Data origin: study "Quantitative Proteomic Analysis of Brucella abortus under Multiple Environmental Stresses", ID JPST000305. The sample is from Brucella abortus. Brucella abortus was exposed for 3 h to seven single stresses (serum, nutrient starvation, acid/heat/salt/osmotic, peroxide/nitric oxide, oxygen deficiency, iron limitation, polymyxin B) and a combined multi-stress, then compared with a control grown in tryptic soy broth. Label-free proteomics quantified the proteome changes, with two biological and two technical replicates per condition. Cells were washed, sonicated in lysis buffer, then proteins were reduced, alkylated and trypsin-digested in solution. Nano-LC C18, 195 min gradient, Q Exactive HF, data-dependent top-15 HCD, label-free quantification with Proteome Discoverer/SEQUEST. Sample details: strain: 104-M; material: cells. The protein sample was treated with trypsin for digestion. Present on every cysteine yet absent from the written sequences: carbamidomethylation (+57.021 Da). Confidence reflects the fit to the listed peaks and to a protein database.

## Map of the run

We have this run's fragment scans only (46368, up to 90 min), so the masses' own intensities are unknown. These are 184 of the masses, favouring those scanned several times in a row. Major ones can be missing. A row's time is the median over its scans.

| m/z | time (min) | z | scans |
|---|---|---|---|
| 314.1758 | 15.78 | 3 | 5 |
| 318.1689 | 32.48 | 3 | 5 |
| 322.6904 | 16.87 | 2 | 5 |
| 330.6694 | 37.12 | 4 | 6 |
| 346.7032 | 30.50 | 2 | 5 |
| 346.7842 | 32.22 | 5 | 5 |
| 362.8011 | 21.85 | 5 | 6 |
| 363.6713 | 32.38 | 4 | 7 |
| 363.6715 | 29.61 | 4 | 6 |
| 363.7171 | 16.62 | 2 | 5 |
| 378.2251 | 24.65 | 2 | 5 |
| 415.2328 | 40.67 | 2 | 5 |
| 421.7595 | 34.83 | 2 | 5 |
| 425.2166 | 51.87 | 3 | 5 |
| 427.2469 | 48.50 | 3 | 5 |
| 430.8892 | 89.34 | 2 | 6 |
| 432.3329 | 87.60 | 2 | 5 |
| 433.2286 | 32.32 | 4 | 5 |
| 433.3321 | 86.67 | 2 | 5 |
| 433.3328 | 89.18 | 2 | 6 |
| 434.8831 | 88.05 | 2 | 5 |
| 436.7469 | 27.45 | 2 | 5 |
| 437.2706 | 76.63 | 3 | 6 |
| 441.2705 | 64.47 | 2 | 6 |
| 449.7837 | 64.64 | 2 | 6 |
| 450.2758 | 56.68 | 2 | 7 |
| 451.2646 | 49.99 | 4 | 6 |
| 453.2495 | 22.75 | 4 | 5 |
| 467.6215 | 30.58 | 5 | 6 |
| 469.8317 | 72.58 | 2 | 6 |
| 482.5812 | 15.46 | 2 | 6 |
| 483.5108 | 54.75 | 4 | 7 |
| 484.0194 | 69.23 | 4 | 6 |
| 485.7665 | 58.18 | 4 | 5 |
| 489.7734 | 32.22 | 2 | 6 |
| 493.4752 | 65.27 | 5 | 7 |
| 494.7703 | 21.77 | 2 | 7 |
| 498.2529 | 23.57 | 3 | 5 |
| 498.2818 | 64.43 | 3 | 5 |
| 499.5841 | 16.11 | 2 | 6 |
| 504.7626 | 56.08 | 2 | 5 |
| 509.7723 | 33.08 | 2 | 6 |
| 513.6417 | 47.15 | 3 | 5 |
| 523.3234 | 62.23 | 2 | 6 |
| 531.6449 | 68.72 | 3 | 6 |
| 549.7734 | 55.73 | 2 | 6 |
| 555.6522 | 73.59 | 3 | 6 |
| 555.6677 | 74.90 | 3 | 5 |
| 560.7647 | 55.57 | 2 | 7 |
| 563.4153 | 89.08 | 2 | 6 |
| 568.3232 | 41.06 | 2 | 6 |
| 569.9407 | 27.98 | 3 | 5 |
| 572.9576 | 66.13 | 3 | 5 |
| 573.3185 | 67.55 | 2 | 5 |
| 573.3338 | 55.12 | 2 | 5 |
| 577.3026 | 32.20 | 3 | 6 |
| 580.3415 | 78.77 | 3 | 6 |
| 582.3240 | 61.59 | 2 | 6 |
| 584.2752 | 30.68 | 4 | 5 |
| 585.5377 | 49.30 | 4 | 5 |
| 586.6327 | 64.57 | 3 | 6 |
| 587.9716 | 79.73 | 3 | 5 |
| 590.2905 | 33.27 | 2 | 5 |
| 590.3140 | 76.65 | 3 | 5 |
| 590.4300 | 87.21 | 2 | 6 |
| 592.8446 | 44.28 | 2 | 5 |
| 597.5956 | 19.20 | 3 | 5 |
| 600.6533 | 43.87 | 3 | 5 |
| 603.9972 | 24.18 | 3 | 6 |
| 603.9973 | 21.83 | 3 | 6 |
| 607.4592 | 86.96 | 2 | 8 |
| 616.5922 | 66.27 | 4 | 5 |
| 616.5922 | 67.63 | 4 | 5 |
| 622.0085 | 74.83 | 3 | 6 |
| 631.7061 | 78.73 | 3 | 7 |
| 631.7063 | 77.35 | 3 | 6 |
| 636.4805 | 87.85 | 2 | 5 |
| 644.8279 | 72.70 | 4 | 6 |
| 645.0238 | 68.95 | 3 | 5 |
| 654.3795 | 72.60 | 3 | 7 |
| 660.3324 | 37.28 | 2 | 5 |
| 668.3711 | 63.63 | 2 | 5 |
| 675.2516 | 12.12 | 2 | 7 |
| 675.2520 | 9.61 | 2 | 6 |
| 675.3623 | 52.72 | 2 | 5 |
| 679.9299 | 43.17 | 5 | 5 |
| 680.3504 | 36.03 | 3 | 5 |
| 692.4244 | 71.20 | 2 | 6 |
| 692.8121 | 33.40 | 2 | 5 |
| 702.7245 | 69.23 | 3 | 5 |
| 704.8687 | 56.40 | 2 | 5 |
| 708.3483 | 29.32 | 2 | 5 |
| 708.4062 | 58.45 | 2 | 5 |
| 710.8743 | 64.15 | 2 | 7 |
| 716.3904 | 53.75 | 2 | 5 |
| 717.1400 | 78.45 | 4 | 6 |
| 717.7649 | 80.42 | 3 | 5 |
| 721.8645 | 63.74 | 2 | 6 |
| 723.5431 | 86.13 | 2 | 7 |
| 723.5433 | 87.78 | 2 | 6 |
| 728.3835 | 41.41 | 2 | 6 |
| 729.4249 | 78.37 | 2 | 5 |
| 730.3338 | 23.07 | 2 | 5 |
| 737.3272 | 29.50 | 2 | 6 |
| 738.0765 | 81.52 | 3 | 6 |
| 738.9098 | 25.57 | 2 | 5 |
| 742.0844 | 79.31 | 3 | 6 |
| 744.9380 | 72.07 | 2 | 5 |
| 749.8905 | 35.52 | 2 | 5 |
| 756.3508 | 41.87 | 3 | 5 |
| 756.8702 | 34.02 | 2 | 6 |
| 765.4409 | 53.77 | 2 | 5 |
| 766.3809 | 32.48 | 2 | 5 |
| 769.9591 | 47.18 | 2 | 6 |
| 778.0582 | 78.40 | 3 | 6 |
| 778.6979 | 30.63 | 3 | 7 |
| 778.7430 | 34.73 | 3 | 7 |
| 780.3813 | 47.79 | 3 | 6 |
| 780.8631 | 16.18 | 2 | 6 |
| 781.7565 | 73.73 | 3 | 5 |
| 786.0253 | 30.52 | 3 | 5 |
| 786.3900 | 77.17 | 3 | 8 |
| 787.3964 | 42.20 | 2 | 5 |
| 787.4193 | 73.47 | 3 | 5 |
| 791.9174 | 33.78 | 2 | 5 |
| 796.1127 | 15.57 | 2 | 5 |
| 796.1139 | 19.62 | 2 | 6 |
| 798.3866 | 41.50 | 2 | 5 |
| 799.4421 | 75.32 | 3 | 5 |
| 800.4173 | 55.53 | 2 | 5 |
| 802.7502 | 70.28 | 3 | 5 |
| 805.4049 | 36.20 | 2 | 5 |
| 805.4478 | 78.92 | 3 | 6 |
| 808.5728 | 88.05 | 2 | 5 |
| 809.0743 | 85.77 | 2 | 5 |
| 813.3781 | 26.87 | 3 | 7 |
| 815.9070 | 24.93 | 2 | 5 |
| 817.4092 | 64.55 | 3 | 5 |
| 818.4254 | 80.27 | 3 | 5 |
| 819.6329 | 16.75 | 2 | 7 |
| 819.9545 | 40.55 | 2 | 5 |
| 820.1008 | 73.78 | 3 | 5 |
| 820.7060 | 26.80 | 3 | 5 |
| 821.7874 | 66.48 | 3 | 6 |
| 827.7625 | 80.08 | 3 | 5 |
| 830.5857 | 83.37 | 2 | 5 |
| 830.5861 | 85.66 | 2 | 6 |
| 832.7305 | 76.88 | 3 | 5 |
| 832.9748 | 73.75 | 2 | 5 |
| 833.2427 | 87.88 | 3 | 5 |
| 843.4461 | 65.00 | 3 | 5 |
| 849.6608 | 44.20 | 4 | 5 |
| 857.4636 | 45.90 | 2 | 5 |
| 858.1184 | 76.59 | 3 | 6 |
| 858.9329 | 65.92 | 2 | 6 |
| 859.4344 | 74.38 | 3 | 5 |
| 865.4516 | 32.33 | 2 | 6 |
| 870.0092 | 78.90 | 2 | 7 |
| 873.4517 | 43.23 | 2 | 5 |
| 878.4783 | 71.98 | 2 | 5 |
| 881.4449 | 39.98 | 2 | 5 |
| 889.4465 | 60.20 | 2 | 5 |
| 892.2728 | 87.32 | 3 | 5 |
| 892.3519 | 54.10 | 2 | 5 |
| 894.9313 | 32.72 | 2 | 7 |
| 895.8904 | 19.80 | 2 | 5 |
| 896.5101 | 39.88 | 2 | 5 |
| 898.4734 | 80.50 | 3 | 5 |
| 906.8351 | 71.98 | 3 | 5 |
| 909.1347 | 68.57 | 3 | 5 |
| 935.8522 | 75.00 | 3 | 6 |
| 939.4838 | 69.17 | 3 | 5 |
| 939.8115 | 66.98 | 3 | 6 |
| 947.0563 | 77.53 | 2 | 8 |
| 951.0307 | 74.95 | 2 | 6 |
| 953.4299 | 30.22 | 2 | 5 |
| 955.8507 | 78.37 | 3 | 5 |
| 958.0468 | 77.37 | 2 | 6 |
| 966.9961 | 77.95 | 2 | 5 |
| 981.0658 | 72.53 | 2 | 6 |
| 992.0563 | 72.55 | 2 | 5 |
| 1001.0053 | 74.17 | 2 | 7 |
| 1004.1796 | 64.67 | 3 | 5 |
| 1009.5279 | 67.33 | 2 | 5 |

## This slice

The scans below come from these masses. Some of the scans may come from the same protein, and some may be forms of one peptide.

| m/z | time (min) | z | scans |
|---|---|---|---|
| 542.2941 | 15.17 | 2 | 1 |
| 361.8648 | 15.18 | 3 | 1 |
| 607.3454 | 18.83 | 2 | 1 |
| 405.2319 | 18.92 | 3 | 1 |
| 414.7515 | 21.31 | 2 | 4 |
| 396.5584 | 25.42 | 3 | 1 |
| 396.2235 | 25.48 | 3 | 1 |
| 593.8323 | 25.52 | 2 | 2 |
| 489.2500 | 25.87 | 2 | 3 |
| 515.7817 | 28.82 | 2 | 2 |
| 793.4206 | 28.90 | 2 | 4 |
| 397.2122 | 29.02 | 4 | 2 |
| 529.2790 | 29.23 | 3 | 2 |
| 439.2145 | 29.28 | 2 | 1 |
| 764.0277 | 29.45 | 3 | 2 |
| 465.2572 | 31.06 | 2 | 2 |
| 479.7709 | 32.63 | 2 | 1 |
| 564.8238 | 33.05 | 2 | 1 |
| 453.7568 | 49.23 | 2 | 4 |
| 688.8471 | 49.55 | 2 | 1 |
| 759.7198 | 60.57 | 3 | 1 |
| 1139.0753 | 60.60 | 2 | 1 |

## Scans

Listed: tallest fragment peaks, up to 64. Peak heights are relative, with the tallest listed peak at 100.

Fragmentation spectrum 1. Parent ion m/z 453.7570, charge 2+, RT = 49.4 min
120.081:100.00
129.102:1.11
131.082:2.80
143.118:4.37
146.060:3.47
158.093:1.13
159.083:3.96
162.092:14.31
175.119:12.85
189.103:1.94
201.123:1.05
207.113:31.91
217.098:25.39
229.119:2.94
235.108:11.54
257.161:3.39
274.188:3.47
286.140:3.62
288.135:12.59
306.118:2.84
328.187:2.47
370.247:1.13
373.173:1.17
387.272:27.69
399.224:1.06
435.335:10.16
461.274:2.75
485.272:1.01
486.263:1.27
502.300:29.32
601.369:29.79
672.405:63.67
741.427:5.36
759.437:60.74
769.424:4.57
Annotation: y1 +R (175.119), y2 +V (274.188), y3 +L (387.272), y4 +D (502.300), y5 +V (601.369), y6 +A (672.405), y7 +S (759.437), b2 +FS (235.108), y1-NH3 (158.093), y2-NH3 (257.161), y3-NH3 (370.247), y4-NH3 (485.272), y7-H2O (741.427), b2-H2O (217.098), b3-H2O (288.135), a2 (207.113), int(DL-CO) (201.123), int(DL) (229.119), int(AVD) (286.140), int(VDL) (328.187), int(SAVD) (373.173), int(AVDL) (399.224), imm F (120.081)
Putative IDs:
  FSAVDLVR (0.99)

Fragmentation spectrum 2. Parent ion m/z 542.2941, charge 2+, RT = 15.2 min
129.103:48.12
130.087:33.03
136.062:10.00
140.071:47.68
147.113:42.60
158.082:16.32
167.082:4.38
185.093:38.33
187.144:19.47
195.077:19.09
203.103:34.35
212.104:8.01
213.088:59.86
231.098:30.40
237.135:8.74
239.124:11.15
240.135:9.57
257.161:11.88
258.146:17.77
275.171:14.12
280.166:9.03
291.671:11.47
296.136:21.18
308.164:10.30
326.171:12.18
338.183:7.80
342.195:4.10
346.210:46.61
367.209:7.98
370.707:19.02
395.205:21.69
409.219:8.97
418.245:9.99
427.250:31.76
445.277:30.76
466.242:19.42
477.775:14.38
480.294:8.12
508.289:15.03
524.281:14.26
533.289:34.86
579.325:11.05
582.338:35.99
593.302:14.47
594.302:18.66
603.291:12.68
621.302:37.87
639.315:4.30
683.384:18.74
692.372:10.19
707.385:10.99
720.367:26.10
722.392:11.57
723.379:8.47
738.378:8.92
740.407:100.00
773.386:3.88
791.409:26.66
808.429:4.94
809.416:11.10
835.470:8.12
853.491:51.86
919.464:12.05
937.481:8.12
Annotation: y1 +K (147.113), y2 +Q (275.171), y3 +A (346.210), y4 +V (445.277), y5 +H (582.338), y5²⁺ (291.671), y6 +T (683.384), y6²⁺ (342.195), y7 +G (740.407), y7²⁺ (370.707), y8 +L (853.491), y8²⁺ (427.250), y9²⁺ +T (477.775), b2 +ET (231.098), b6 (639.315), b7 +V (738.378), b8 +A (809.416), b9 +Q (937.481), y1-H2O (129.103), y1-NH3 (130.087), y2-H2O (257.161), y2-NH3 (258.146), y7-H2O (722.392), y7-NH3 (723.379), y8-H2O (835.470), y8-H2O²⁺ (418.245), b2-H2O (213.088), b3-H2O (326.171), b6-H2O (621.302), b7-H2O (720.367), b8-H2O (791.409), b9-H2O (919.464), a2 (203.103), prec-H2O²⁺ (533.289), int(HV) (237.135), int(GTH) (296.136), int(THV) (338.183), int(GTHV) (395.205), int(LGTH) (409.219)
Putative IDs:
  ETLGTHVAQK (0.99)

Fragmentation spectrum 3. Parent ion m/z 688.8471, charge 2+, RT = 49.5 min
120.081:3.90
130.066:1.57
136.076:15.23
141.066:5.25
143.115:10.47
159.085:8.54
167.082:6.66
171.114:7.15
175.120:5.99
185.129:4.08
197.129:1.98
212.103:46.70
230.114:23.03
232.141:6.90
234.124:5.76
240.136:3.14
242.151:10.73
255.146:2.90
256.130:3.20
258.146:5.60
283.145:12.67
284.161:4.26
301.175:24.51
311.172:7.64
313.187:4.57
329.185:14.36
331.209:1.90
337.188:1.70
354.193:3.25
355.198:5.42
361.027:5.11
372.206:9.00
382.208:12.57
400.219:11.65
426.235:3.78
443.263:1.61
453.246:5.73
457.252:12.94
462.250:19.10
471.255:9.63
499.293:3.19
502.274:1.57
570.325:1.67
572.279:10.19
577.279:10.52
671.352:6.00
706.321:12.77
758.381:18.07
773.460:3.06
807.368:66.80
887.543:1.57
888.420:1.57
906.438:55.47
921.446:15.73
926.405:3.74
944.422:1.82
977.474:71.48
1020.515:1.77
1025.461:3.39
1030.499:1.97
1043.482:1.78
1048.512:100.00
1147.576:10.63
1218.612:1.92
Annotation: y1 +R (175.120), y2 +G (232.141), y3 +V (331.209), y4 +M (462.250), y5 +D (577.279), y6 +E (706.321), y7 +T (807.368), y8 +V (906.438), y9 +A (977.474), y10 +A (1048.512), y11 +V (1147.576), y12 +A (1218.612), b3 +ASA (230.114), b4 +V (329.185), b5 +A (400.219), b6 +A (471.255), b7 +V (570.325), y8-H2O (888.420), y10-H2O (1030.499), b2-H2O (141.066), b3-H2O (212.103), b4-H2O (311.172), b5-H2O (382.208), b6-H2O (453.246), a6 (443.263), int(AV) (171.114), int(SAV-H2O) (240.136), int(AVA) (242.151), int(SAV) (258.146), int(AVAA) (313.187)
Putative IDs:
  ASAVAAVTEDMVGR (0.99)
Another precursor seems to contribute: NFENHTISVVYSVDQGPR (3+, m/z 688.01): y4 (457.252), y5 (572.279), y6 (671.352), y7 (758.381), y8 (921.446), y9 (1020.515)

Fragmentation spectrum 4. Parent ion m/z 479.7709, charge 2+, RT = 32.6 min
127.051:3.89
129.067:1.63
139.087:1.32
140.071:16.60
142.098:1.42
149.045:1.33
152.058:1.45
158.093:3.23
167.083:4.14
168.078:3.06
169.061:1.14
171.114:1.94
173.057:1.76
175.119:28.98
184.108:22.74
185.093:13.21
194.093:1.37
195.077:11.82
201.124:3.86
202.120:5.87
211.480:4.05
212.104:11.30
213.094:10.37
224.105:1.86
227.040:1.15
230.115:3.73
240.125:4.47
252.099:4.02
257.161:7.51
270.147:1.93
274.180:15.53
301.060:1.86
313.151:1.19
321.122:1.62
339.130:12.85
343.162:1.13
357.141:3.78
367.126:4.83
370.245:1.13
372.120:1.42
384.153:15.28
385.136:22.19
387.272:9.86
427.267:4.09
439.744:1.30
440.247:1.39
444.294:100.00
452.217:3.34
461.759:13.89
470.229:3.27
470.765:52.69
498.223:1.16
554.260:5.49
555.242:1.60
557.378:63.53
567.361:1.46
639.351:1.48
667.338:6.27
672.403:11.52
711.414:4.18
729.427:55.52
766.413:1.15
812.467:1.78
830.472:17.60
Annotation: y1 +R (175.119), y3 +LV (387.272), y4 +G (444.294), y5 +I (557.378), y6 +D (672.403), y7 +G (729.427), y8 +T (830.472), b2 +QT (230.115), y1-NH3 (158.093), y2-NH3 (257.161), y3-NH3 (370.245), y4-NH3 (427.267), y7-H2O (711.414), y8-H2O (812.467), b2-H2O (212.104), b4-H2O (384.153), b4-NH3 (385.136), b5-NH3 (498.223), b6-H2O (554.260), b6-NH3 (555.242), b7-H2O (667.338), b8-H2O (766.413), a2 (202.120), prec-H2O²⁺ (470.765), int(IG) (171.114), int(GD) (173.057), int(GDIG) (343.162)
Putative IDs:
  QTGDIGLVR (0.99)

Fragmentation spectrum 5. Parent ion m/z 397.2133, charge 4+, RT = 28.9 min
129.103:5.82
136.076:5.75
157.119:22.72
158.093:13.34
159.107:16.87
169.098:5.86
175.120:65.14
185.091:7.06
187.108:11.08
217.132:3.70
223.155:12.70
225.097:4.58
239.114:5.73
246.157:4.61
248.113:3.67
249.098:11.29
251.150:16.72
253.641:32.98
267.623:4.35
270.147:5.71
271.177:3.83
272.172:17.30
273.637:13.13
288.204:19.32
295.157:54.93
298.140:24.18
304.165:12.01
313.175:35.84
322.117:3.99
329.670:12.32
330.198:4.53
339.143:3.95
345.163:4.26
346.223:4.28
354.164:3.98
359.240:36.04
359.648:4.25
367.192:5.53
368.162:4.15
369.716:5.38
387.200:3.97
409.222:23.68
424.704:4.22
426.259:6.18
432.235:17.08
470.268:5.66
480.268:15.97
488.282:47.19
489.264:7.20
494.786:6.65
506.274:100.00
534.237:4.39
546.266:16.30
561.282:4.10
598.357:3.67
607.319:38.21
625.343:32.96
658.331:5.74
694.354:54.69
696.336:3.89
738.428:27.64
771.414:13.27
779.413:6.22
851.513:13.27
Annotation: y1 +R (175.120), y2 +L (288.204), y3 +A (359.240), y4 +E (488.282), y5 +H (625.343), y5²⁺ (313.175), y6 +L (738.428), y6²⁺ (369.716), y7 +L (851.513), y7²⁺ (426.259), y8²⁺ +H (494.786), y8³⁺ (330.198), b3 +SNH (339.143), b7²⁺ (368.162), b8²⁺ +L (424.704), y1-NH3 (158.093), y2-NH3 (271.177), y4-H2O (470.268), b3-NH3 (322.117), b7-NH3²⁺ (359.648)
Putative IDs:
  SNHSATHLLHEALR (0.99)
Another precursor seems to contribute: VSTPSFR (2+, m/z 397.21): b2 (187.108), y3 (409.222), y4 (506.274), y5 (607.319), y6 (694.354)

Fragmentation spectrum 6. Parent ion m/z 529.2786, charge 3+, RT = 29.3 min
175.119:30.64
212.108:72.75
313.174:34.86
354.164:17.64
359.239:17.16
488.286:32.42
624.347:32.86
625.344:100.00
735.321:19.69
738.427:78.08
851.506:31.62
The same neutral mass as scan 5, in a different charge state and at about the same time. Shared peaks include that scan's y1, y3, y4, y5, y5²⁺, y6 and y7.
Annotation: y1 +R (175.119), y3 +AL (359.239), y4 +E (488.286), y5 +H (625.344), y5²⁺ (313.174), y6 +L (738.427), y7 +L (851.506), y11²⁺ (624.347), b7 (735.321)
Putative IDs:
  SNHSATHLLHEALR (0.99)

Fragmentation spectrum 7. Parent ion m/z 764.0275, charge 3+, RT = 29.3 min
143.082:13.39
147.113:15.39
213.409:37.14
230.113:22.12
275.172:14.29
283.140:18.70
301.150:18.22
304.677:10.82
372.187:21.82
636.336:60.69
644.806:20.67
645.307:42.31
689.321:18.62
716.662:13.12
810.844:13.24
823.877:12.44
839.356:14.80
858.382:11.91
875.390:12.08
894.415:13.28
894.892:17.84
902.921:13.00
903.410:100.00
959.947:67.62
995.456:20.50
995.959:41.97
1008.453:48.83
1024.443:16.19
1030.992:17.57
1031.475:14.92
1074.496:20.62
Annotation: y1 +K (147.113), y3 +GA (275.172), y21²⁺ (903.410), y22²⁺ +L (959.947), y23²⁺ +A (995.456), y24²⁺ +A (1030.992), y25²⁺ +S (1074.496), b2 +AA (143.082), b3 +S (230.113), b4 +A (301.150), b5 +A (372.187), b16²⁺ (644.806), b24²⁺ (1008.453), y21-NH3²⁺ (894.892), b4-H2O (283.140), y23²⁺ 13C (995.959)
Putative IDs:
  AASAALGGAGGGGRPDMAQAGGPDGAK, carrying a sodium ion in place of a proton (+21.982 Da) at an undetermined site (0.40)
  anything else (0.60)

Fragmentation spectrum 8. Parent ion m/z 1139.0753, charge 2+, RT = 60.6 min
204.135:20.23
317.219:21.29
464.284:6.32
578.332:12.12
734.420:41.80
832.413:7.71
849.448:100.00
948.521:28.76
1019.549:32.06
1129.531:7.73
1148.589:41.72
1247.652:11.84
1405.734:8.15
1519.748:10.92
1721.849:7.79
Annotation: y2 +GK (204.135), y3 +L (317.219), y4 +F (464.284), y5 +N (578.332), y7 +GV (734.420), y8 +N(+0.98) (849.448), y9 +V (948.521), y10 +A (1019.549), y11 +E (1148.589), y12 +V (1247.652), y14 +SA (1405.734), y16 +GG (1519.748), y18 +SD (1721.849), b14 (1129.531), y8-NH3 (832.413)
Putative IDs:
  LALGGGSSDGGSAVEAVN(+0.98)GVNFLGK (0.99)

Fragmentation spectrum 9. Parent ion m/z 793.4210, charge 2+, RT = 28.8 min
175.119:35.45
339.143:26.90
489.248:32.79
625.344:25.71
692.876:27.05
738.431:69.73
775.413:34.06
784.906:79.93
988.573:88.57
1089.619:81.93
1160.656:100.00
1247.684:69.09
The same neutral mass as scan 5, at another charge and at about the same time. Recurring here: scan 5's b3, y1, y5 and y6.
Annotation: y1 +R (175.119), y5 (625.344), y6 +L (738.431), y8 +HL (988.573), y9 +T (1089.619), y10 +A (1160.656), y11 +S (1247.684), y12²⁺ +H (692.876), b3 +SNH (339.143), prec-NH3²⁺ (784.906)
Putative IDs:
  SNHSATHLLHEALR (0.90)

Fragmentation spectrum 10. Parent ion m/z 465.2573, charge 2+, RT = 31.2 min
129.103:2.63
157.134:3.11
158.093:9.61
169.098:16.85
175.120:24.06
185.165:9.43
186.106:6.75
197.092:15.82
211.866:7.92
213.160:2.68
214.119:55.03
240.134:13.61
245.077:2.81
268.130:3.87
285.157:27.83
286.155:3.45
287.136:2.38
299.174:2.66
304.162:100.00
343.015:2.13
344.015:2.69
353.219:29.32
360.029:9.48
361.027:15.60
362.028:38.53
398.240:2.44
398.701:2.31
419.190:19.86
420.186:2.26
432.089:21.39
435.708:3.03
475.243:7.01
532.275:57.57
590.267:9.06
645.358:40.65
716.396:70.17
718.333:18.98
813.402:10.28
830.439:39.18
Annotation: y1 +R (175.120), y2 +E (304.162), y3 +D (419.190), y4 +I (532.275), y5 +L (645.358), y6 +A (716.396), y7 +N (830.439), b2 +VN (214.119), b3 +A (285.157), b4 +L (398.240), y1-NH3 (158.093), y2-H2O (286.155), y2-NH3 (287.136), b2-NH3 (197.092), b3-NH3 (268.130), int(DE) (245.077), int(NAL) (299.174)
Putative IDs:
  VNALIDER (0.99)

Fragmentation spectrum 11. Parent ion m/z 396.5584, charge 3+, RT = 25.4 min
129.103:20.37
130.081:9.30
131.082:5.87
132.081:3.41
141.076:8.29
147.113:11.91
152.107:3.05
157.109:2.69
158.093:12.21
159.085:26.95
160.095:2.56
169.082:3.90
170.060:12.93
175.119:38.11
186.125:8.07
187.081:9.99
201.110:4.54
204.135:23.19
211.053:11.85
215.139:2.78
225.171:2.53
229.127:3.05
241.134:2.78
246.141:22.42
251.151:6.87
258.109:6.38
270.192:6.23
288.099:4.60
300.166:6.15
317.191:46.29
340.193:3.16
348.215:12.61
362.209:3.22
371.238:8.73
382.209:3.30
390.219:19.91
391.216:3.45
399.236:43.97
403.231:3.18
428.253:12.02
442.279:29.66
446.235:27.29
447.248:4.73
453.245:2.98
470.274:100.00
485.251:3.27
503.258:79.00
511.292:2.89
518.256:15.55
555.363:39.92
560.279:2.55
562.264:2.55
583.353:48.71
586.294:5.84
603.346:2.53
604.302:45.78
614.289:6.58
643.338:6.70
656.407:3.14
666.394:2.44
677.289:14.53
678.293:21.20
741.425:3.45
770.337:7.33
Annotation: y1 +R (175.119), y3 +AA (317.191), y4 +E (446.235), y5 +G (503.258), y6 +T (604.302), b2 +RL (270.192), b3 +E (399.236), b4 +A (470.274), b5 +L (583.353), b7 +TG (741.425), y1-H2O (157.109), y1-NH3 (158.093), y2-NH3 (229.127), y3-NH3 (300.166), y5-H2O (485.251), y6-H2O (586.294), b3-NH3 (382.209), b4-NH3 (453.245), b6-H2O (666.394), b7-H2O²⁺ (362.209), a3 (371.238), a4 (442.279), a5 (555.363), prec-H2O³⁺ (390.219), int(LT) (215.139), int(GEA) (258.109)
Putative IDs:
  RLEALTGEAAR as its M+1 isotope (0.99)

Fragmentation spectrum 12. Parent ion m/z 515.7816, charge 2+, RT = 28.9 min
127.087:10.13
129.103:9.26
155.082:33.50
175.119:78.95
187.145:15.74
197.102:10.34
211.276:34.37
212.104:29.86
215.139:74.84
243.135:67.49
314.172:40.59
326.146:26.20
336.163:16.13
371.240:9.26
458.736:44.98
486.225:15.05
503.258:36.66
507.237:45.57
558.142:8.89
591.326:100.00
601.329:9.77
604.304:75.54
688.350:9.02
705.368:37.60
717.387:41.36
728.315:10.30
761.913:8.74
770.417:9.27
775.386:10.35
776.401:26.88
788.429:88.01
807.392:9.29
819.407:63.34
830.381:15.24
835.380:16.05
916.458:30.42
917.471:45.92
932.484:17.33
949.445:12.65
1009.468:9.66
Annotation: y1 +R (175.119), y5 (503.258), y6 +T (604.304), y7 +L (717.387), y8 +A (788.429), y9 +E (917.471), b2 +LE (243.135), b3 +A (314.172), y8-H2O (770.417), a2 (215.139)
Putative IDs:
  LEALTGEAAR (0.99)

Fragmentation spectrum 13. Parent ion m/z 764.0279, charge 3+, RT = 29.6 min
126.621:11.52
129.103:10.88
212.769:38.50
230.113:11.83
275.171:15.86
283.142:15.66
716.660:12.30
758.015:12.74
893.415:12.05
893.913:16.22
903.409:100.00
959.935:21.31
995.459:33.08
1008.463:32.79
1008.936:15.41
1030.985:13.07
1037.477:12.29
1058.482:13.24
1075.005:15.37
Annotation: y3 +GAK (275.171), y10 (893.415), y21²⁺ (903.409), y22²⁺ +L (959.935), y23²⁺ +A (995.459), y24²⁺ +A (1030.985), b3 +AAS (230.113), b24²⁺ (1008.463), y1-H2O (129.103), b4-H2O (283.142), prec-H2O³⁺ (758.015)
Putative IDs:
  AASAALGGAGGGGRPDMAQAGGPDGAK, carrying a sodium ion in place of a proton (+21.982 Da) at an undetermined site (0.40)
  anything else (0.60)

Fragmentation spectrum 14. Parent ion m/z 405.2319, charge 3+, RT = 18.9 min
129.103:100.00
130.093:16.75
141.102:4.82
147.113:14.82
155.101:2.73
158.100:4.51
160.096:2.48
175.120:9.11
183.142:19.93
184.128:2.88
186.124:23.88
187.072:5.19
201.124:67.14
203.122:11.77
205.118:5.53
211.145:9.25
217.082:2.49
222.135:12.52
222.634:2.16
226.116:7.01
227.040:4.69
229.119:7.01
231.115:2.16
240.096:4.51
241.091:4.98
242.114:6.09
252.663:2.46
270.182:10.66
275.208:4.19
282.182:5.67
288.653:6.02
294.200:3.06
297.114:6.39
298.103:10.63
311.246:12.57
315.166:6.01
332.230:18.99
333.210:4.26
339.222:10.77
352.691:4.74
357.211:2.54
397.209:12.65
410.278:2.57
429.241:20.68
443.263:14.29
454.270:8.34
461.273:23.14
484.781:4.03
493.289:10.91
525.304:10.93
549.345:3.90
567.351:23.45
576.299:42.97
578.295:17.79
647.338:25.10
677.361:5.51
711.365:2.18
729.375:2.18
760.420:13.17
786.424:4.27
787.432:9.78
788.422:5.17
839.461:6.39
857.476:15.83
Annotation: y1 +K (147.113), y2 +K (275.208), y3 +G (332.230), y4 +E (461.273), y5 +D (576.299), y5²⁺ (288.653), y6 +A (647.338), y7 +L (760.420), y8 +P (857.476), y8²⁺ (429.241), y9²⁺ +K (493.289), b2 +DL (229.119), b3 +K (357.211), b4 +P (454.270), b5 +L (567.351), y1-H2O (129.103), y4-H2O (443.263), y4-H2O²⁺ (222.135), y6-H2O²⁺ (315.166), y8-H2O (839.461), y9-NH3²⁺ (484.781), b5-H2O (549.345), a2 (201.124), int(GK) (186.124), int(AD) (187.072), int(PL) (211.145), int(PLA) (282.182), int(PLAD) (397.209), int(KPLA) (410.278)
Putative IDs:
  DLKPLADEGKK (0.99)

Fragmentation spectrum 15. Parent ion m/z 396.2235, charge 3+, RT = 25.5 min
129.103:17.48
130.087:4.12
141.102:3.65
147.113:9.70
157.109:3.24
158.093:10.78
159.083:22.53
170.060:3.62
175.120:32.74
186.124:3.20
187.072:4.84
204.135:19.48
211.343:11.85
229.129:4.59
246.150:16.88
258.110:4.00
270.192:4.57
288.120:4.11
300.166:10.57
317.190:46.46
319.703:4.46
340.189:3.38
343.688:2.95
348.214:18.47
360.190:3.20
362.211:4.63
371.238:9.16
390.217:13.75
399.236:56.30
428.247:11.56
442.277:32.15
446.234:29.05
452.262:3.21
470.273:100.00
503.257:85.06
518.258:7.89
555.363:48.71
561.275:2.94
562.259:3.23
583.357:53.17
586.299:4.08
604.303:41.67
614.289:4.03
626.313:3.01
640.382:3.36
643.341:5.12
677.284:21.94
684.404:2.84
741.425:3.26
Compared with scan 12, the neutral mass is about 156.10 Da heavier. Shared peaks include that scan's y1, y5 and y6. Shifted by that mass: that scan's b2 to 399.236 (b3 here), b3 to 470.273 (b4 here).
Annotation: y1 +R (175.120), y3 +AA (317.190), y4 +E (446.234), y5 +G (503.257), y6 +T (604.303), b2 +RL (270.192), b3 +E (399.236), b4 +A (470.273), b5 +L (583.357), b6 +T (684.404), b7 +G (741.425), y1-H2O (157.109), y1-NH3 (158.093), y2-NH3 (229.129), y3-NH3 (300.166), y6-H2O (586.299), b4-H2O (452.262), b7-H2O²⁺ (362.211), a3 (371.238), a4 (442.277), a5 (555.363), prec-H2O³⁺ (390.217), int(GE) (187.072), int(GEA) (258.110), int(TGE) (288.120)
Putative IDs:
  RLEALTGEAAR (0.99)

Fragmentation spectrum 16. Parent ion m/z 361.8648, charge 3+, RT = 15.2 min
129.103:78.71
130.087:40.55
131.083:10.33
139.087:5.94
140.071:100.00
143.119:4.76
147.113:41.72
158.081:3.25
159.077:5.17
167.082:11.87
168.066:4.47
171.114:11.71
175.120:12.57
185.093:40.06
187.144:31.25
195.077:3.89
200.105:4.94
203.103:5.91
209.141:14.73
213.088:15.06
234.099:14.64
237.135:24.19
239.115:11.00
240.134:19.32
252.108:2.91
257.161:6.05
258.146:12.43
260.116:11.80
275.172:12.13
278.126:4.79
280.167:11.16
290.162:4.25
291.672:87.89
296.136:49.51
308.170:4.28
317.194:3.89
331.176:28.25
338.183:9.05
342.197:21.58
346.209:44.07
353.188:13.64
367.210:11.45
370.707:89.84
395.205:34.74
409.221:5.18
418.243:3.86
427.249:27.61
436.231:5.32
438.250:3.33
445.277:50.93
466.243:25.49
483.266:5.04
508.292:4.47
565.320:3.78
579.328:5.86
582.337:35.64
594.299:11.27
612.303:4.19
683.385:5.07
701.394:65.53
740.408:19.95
The same neutral mass as scan 2, in a different charge state and at about the same time. Shared peaks include scan 2's y4, y5, y5²⁺, y6, y6²⁺, y7, y7²⁺ and y8²⁺.
Annotation: y1 +K (147.113), y2 +Q (275.172), y3 +A (346.209), y4 +V (445.277), y5 +H (582.337), y5²⁺ (291.672), y6 +T (683.385), y6²⁺ (342.197), y7 +G (740.408), y7²⁺ (370.707), y8²⁺ +L (427.249), y1-H2O (129.103), y1-NH3 (130.087), y2-H2O (257.161), y2-NH3 (258.146), y8-H2O²⁺ (418.243), b2-H2O (213.088), a2 (203.103), int(GT-CO) (131.083), int(LG-CO) (143.119), int(GT) (159.077), int(LG) (171.114), int(AQ) (200.105), int(HV-CO) (209.141), int(HV) (237.135), int(TH) (239.115), int(GTH-H2O) (278.126), int(GTH) (296.136), int(HVA) (308.170), int(THV) (338.183), int(GTHV) (395.205), int(LGTH) (409.221), int(HVAQ) (436.231)
Putative IDs:
  ETLGTHVAQK (0.99)

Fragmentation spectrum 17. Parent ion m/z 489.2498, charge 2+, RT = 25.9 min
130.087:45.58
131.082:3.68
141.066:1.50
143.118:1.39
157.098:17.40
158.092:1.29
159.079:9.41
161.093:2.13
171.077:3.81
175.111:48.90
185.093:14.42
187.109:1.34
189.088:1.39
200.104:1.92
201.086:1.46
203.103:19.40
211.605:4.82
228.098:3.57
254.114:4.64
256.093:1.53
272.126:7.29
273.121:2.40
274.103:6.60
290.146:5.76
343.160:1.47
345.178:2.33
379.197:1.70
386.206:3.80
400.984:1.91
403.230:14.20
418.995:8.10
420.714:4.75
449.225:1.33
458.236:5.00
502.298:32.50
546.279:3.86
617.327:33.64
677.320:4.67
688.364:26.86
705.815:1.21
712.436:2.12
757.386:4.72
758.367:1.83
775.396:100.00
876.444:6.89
Annotation: y2 +DR (290.146), y3 +L (403.230), y4 +V (502.298), y5 +D (617.327), y7 +SA (775.396), y8 +T (876.444), b2 +TT (203.103), y1-NH3 (158.092), y2-NH3 (273.121), y3-NH3 (386.206), y7-H2O (757.386), y7-NH3 (758.367), y7-H2O²⁺ (379.197), b2-H2O (185.093), b3-H2O (272.126), b4-H2O (343.160), a2 (175.111), int(TS-CO) (161.093), int(TS-H2O) (171.077), int(TS) (189.088), int(SAD-H2O) (256.093), int(SAD) (274.103)
Putative IDs:
  TTSADVLDR (0.99)

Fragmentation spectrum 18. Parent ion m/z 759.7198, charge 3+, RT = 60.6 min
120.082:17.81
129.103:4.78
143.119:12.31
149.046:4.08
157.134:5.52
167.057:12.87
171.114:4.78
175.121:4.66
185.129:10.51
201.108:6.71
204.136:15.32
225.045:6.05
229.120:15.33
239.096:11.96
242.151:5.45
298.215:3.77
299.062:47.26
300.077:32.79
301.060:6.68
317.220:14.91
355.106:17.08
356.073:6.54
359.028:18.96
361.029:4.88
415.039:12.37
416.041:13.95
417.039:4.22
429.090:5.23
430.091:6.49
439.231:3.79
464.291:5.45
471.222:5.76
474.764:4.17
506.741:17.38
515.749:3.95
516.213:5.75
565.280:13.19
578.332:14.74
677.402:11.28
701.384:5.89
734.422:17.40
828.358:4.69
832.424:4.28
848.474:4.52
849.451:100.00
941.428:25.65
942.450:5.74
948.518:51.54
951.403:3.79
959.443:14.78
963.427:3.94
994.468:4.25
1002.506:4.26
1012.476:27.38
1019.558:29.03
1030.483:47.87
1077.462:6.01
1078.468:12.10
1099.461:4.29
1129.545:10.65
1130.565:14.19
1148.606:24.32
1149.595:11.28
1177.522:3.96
The same neutral mass as scan 8, at another charge and at about the same time. The peaks in common include scan 8's y3, y4, y5, y7, y8, y9, y10 and y11.
Annotation: y2 +GK (204.136), y3 +L (317.220), y4 +F (464.291), y5 +N (578.332), y6 +V (677.402), y7 +G (734.422), y8 +N(+0.98) (849.451), y9 +V (948.518), y9²⁺ (474.764), y10 +A (1019.558), y11 +E (1148.606), b2 +LA (185.129), b3 +L (298.215), b12 (959.443), b13 +A (1030.483), b14 +V (1129.545), y1-H2O (129.103), y8-NH3 (832.424), b12-H2O (941.428), b13-H2O (1012.476), a2 (157.134), int(LG-CO) (143.119), int(LG) (171.114), int(VE) (229.120), int(ALG) (242.151), imm F (120.082)
Putative IDs:
  LALGGGSSDGGSAVEAVN(+0.98)GVNFLGK (0.99)

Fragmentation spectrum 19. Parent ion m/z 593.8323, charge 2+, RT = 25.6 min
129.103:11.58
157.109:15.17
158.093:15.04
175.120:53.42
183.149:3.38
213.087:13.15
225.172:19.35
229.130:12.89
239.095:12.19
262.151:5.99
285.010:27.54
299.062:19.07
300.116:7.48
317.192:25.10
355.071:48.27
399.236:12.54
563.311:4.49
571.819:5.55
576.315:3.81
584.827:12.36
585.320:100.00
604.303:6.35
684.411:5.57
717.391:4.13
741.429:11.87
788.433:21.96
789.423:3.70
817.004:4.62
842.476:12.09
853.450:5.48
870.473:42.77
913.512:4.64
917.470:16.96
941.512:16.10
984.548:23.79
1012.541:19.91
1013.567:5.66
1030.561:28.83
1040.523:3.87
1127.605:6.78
Same neutral mass as scan 15, at another charge and at about the same time. Recurring here: that scan's b3, b6, b7, y1, y3 and y6.
Annotation: y1 +R (175.120), y3 +AA (317.192), y6 +TGE (604.303), y7 +L (717.391), y8 +A (788.433), y9 +E (917.470), y10 +L (1030.561), b3 +RLE (399.236), b6 +ALT (684.411), b7 +G (741.429), b8 +E (870.473), b9 +A (941.512), b10 +A (1012.541), y1-H2O (157.109), y1-NH3 (158.093), y2-NH3 (229.130), b8-NH3 (853.450), a8 (842.476), a9 (913.512), a10 (984.548), prec-H2O²⁺ (584.827), prec-NH3²⁺ (585.320)
Putative IDs:
  RLEALTGEAAR (0.99)

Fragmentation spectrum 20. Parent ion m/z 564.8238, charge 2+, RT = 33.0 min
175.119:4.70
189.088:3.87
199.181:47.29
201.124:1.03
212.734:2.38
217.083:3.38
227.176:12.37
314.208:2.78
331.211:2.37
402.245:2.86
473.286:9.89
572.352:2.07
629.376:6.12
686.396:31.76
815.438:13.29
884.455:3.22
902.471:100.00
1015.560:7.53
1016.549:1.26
Annotation: y1 +R (175.119), y3 +GV (331.211), y4 +A (402.245), y5 +A (473.286), y6 +V (572.352), y7 +G (629.376), y8 +G (686.396), y9 +E (815.438), y10 +S (902.471), y11 +I (1015.560), b2 +II (227.176), b3 +S (314.208), y10-H2O (884.455), a2 (199.181), int(SE-CO) (189.088), int(IS) (201.124), int(SE) (217.083)
Putative IDs:
  IISEGGVAAGVR (0.99)

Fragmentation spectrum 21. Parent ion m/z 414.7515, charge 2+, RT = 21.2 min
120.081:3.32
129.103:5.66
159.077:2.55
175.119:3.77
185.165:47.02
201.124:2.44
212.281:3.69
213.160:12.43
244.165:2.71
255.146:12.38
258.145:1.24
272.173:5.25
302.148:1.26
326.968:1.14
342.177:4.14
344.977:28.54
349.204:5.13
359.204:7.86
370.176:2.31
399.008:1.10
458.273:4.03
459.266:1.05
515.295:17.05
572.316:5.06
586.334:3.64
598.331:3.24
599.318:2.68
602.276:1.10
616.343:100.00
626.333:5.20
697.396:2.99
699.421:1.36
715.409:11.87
Annotation: y1 +R (175.119), y2 +P (272.173), y3 +S (359.204), y4 +V (458.273), y5 +G (515.295), y6 +T (616.343), y7 +V (715.409), b2 +IV (213.160), y2-NH3 (255.146), y3-NH3 (342.177), y6-H2O (598.331), y6-NH3 (599.318), y7-H2O (697.396), y7-H2O²⁺ (349.204), a2 (185.165), int(TG) (159.077), int(VT) (201.124), int(VTG) (258.145)
Putative IDs:
  IVTGVSPR (0.99)

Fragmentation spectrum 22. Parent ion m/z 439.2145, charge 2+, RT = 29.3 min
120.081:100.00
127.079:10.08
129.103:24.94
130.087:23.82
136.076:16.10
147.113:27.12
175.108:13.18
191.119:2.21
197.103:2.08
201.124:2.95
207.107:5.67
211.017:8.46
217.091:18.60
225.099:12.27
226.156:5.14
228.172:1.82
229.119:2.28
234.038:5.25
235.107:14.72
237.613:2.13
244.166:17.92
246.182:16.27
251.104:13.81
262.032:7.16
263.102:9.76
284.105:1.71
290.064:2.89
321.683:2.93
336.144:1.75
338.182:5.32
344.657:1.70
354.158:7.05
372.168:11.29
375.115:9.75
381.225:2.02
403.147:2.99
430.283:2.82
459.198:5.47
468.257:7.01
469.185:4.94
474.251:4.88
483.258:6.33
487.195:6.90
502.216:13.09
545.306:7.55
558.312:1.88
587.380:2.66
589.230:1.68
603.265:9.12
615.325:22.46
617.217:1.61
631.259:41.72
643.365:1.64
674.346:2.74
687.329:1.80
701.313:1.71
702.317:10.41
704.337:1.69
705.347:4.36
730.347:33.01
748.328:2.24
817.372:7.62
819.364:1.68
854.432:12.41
Annotation: y1 +K (147.113), y2 +P (244.166), y3 +H (381.225), y4 +S (468.257), y5 +F (615.325), y6 +D (730.347), b2 +FD (263.102), y1-H2O (129.103), y1-NH3 (130.087), y2-H2O (226.156), a2 (235.107), int(SH-CO) (197.103), int(SH) (225.099), int(FSH-H2O) (354.158), int(FSH) (372.168), int(DFSH) (487.195), imm F (120.081)
Putative IDs:
  FDFSHPK (0.99)

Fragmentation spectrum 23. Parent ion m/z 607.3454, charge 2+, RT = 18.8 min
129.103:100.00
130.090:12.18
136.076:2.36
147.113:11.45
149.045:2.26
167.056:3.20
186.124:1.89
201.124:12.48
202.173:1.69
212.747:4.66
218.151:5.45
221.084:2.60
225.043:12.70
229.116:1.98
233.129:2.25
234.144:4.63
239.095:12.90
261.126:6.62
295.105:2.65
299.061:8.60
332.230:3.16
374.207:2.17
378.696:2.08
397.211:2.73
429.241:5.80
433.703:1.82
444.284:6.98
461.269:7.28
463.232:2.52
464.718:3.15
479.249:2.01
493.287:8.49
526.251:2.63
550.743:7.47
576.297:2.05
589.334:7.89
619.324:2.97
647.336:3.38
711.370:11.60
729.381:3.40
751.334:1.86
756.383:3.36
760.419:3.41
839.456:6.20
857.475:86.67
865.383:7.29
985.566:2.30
Same neutral mass as scan 14, in a different charge state and at about the same time. The peaks in common include scan 14's y3, y4, y5, y6, y7, y8, y8²⁺ and y9²⁺.
Annotation: y1 +K (147.113), y3 +GK (332.230), y4 +E (461.269), y5 +D (576.297), y6 +A (647.336), y7 +L (760.419), y8 +P (857.475), y8²⁺ (429.241), y9 +K (985.566), y9²⁺ (493.287), b2 +DL (229.116), y1-H2O (129.103), y8-H2O (839.456), a2 (201.124), int(PLAD) (397.211), int(PLADE) (526.251)
Putative IDs:
  DLKPLADEGKK (0.99)
Another precursor seems to contribute: IGDGDHGVNMAK (2+, m/z 607.29): y2 (218.151), y4 (463.232), y6 (619.324), b8 (751.334), y7 (756.383), b9 (865.383)

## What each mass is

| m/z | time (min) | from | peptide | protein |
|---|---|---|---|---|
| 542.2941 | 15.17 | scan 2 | ETLGTHVAQK | alaS |
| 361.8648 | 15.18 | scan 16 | ETLGTHVAQK | alaS |
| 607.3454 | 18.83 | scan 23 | DLKPLADEGKK | alaS |
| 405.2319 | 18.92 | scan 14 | DLKPLADEGKK | alaS |
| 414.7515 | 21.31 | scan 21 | IVTGVSPR | alaS |
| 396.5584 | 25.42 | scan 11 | RLEALTGEAAR as its M+1 isotope | alaS |
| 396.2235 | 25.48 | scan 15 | RLEALTGEAAR | alaS |
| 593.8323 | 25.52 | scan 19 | RLEALTGEAAR | alaS |
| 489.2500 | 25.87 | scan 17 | TTSADVLDR | alaS |
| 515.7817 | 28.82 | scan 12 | LEALTGEAAR | alaS |
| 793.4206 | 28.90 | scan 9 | SNHSATHLLHEALR | alaS |
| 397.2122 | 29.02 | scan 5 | SNHSATHLLHEALR | alaS |
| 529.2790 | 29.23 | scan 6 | SNHSATHLLHEALR | alaS |
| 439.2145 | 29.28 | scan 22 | FDFSHPK | alaS |
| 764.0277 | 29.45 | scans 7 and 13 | AASAALGGAGGGGRPDMAQAGGPDGAK, carrying a sodium ion in place of a proton (+21.982 Da) at an undetermined site (only a guess) | alaS, if the peptide is right |
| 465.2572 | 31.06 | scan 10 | VNALIDER | alaS |
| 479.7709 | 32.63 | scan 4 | QTGDIGLVR | alaS |
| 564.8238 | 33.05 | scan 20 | IISEGGVAAGVR | alaS |
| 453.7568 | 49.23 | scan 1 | FSAVDLVR | alaS |
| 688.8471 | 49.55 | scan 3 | ASAVAAVTEDMVGR | alaS |
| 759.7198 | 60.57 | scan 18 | LALGGGSSDGGSAVEAVN(+0.98)GVNFLGK | alaS |
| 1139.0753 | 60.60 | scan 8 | LALGGGSSDGGSAVEAVN(+0.98)GVNFLGK | alaS |

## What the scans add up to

- Scans 1, 2, 3, 4, 5, 6, 8, 9, 10, 11, 12, 14, 15, 16, 17, 18, 19, 20, 21, 22 and 23: 14 peptides of Alanine--tRNA ligase (alaS, Q57CU0). These scans cover residues 562-585, 596-602, 683-714, 733-749, 763-806 and 824-845 of its 885 residues. Scans 7 and 13 may belong here too.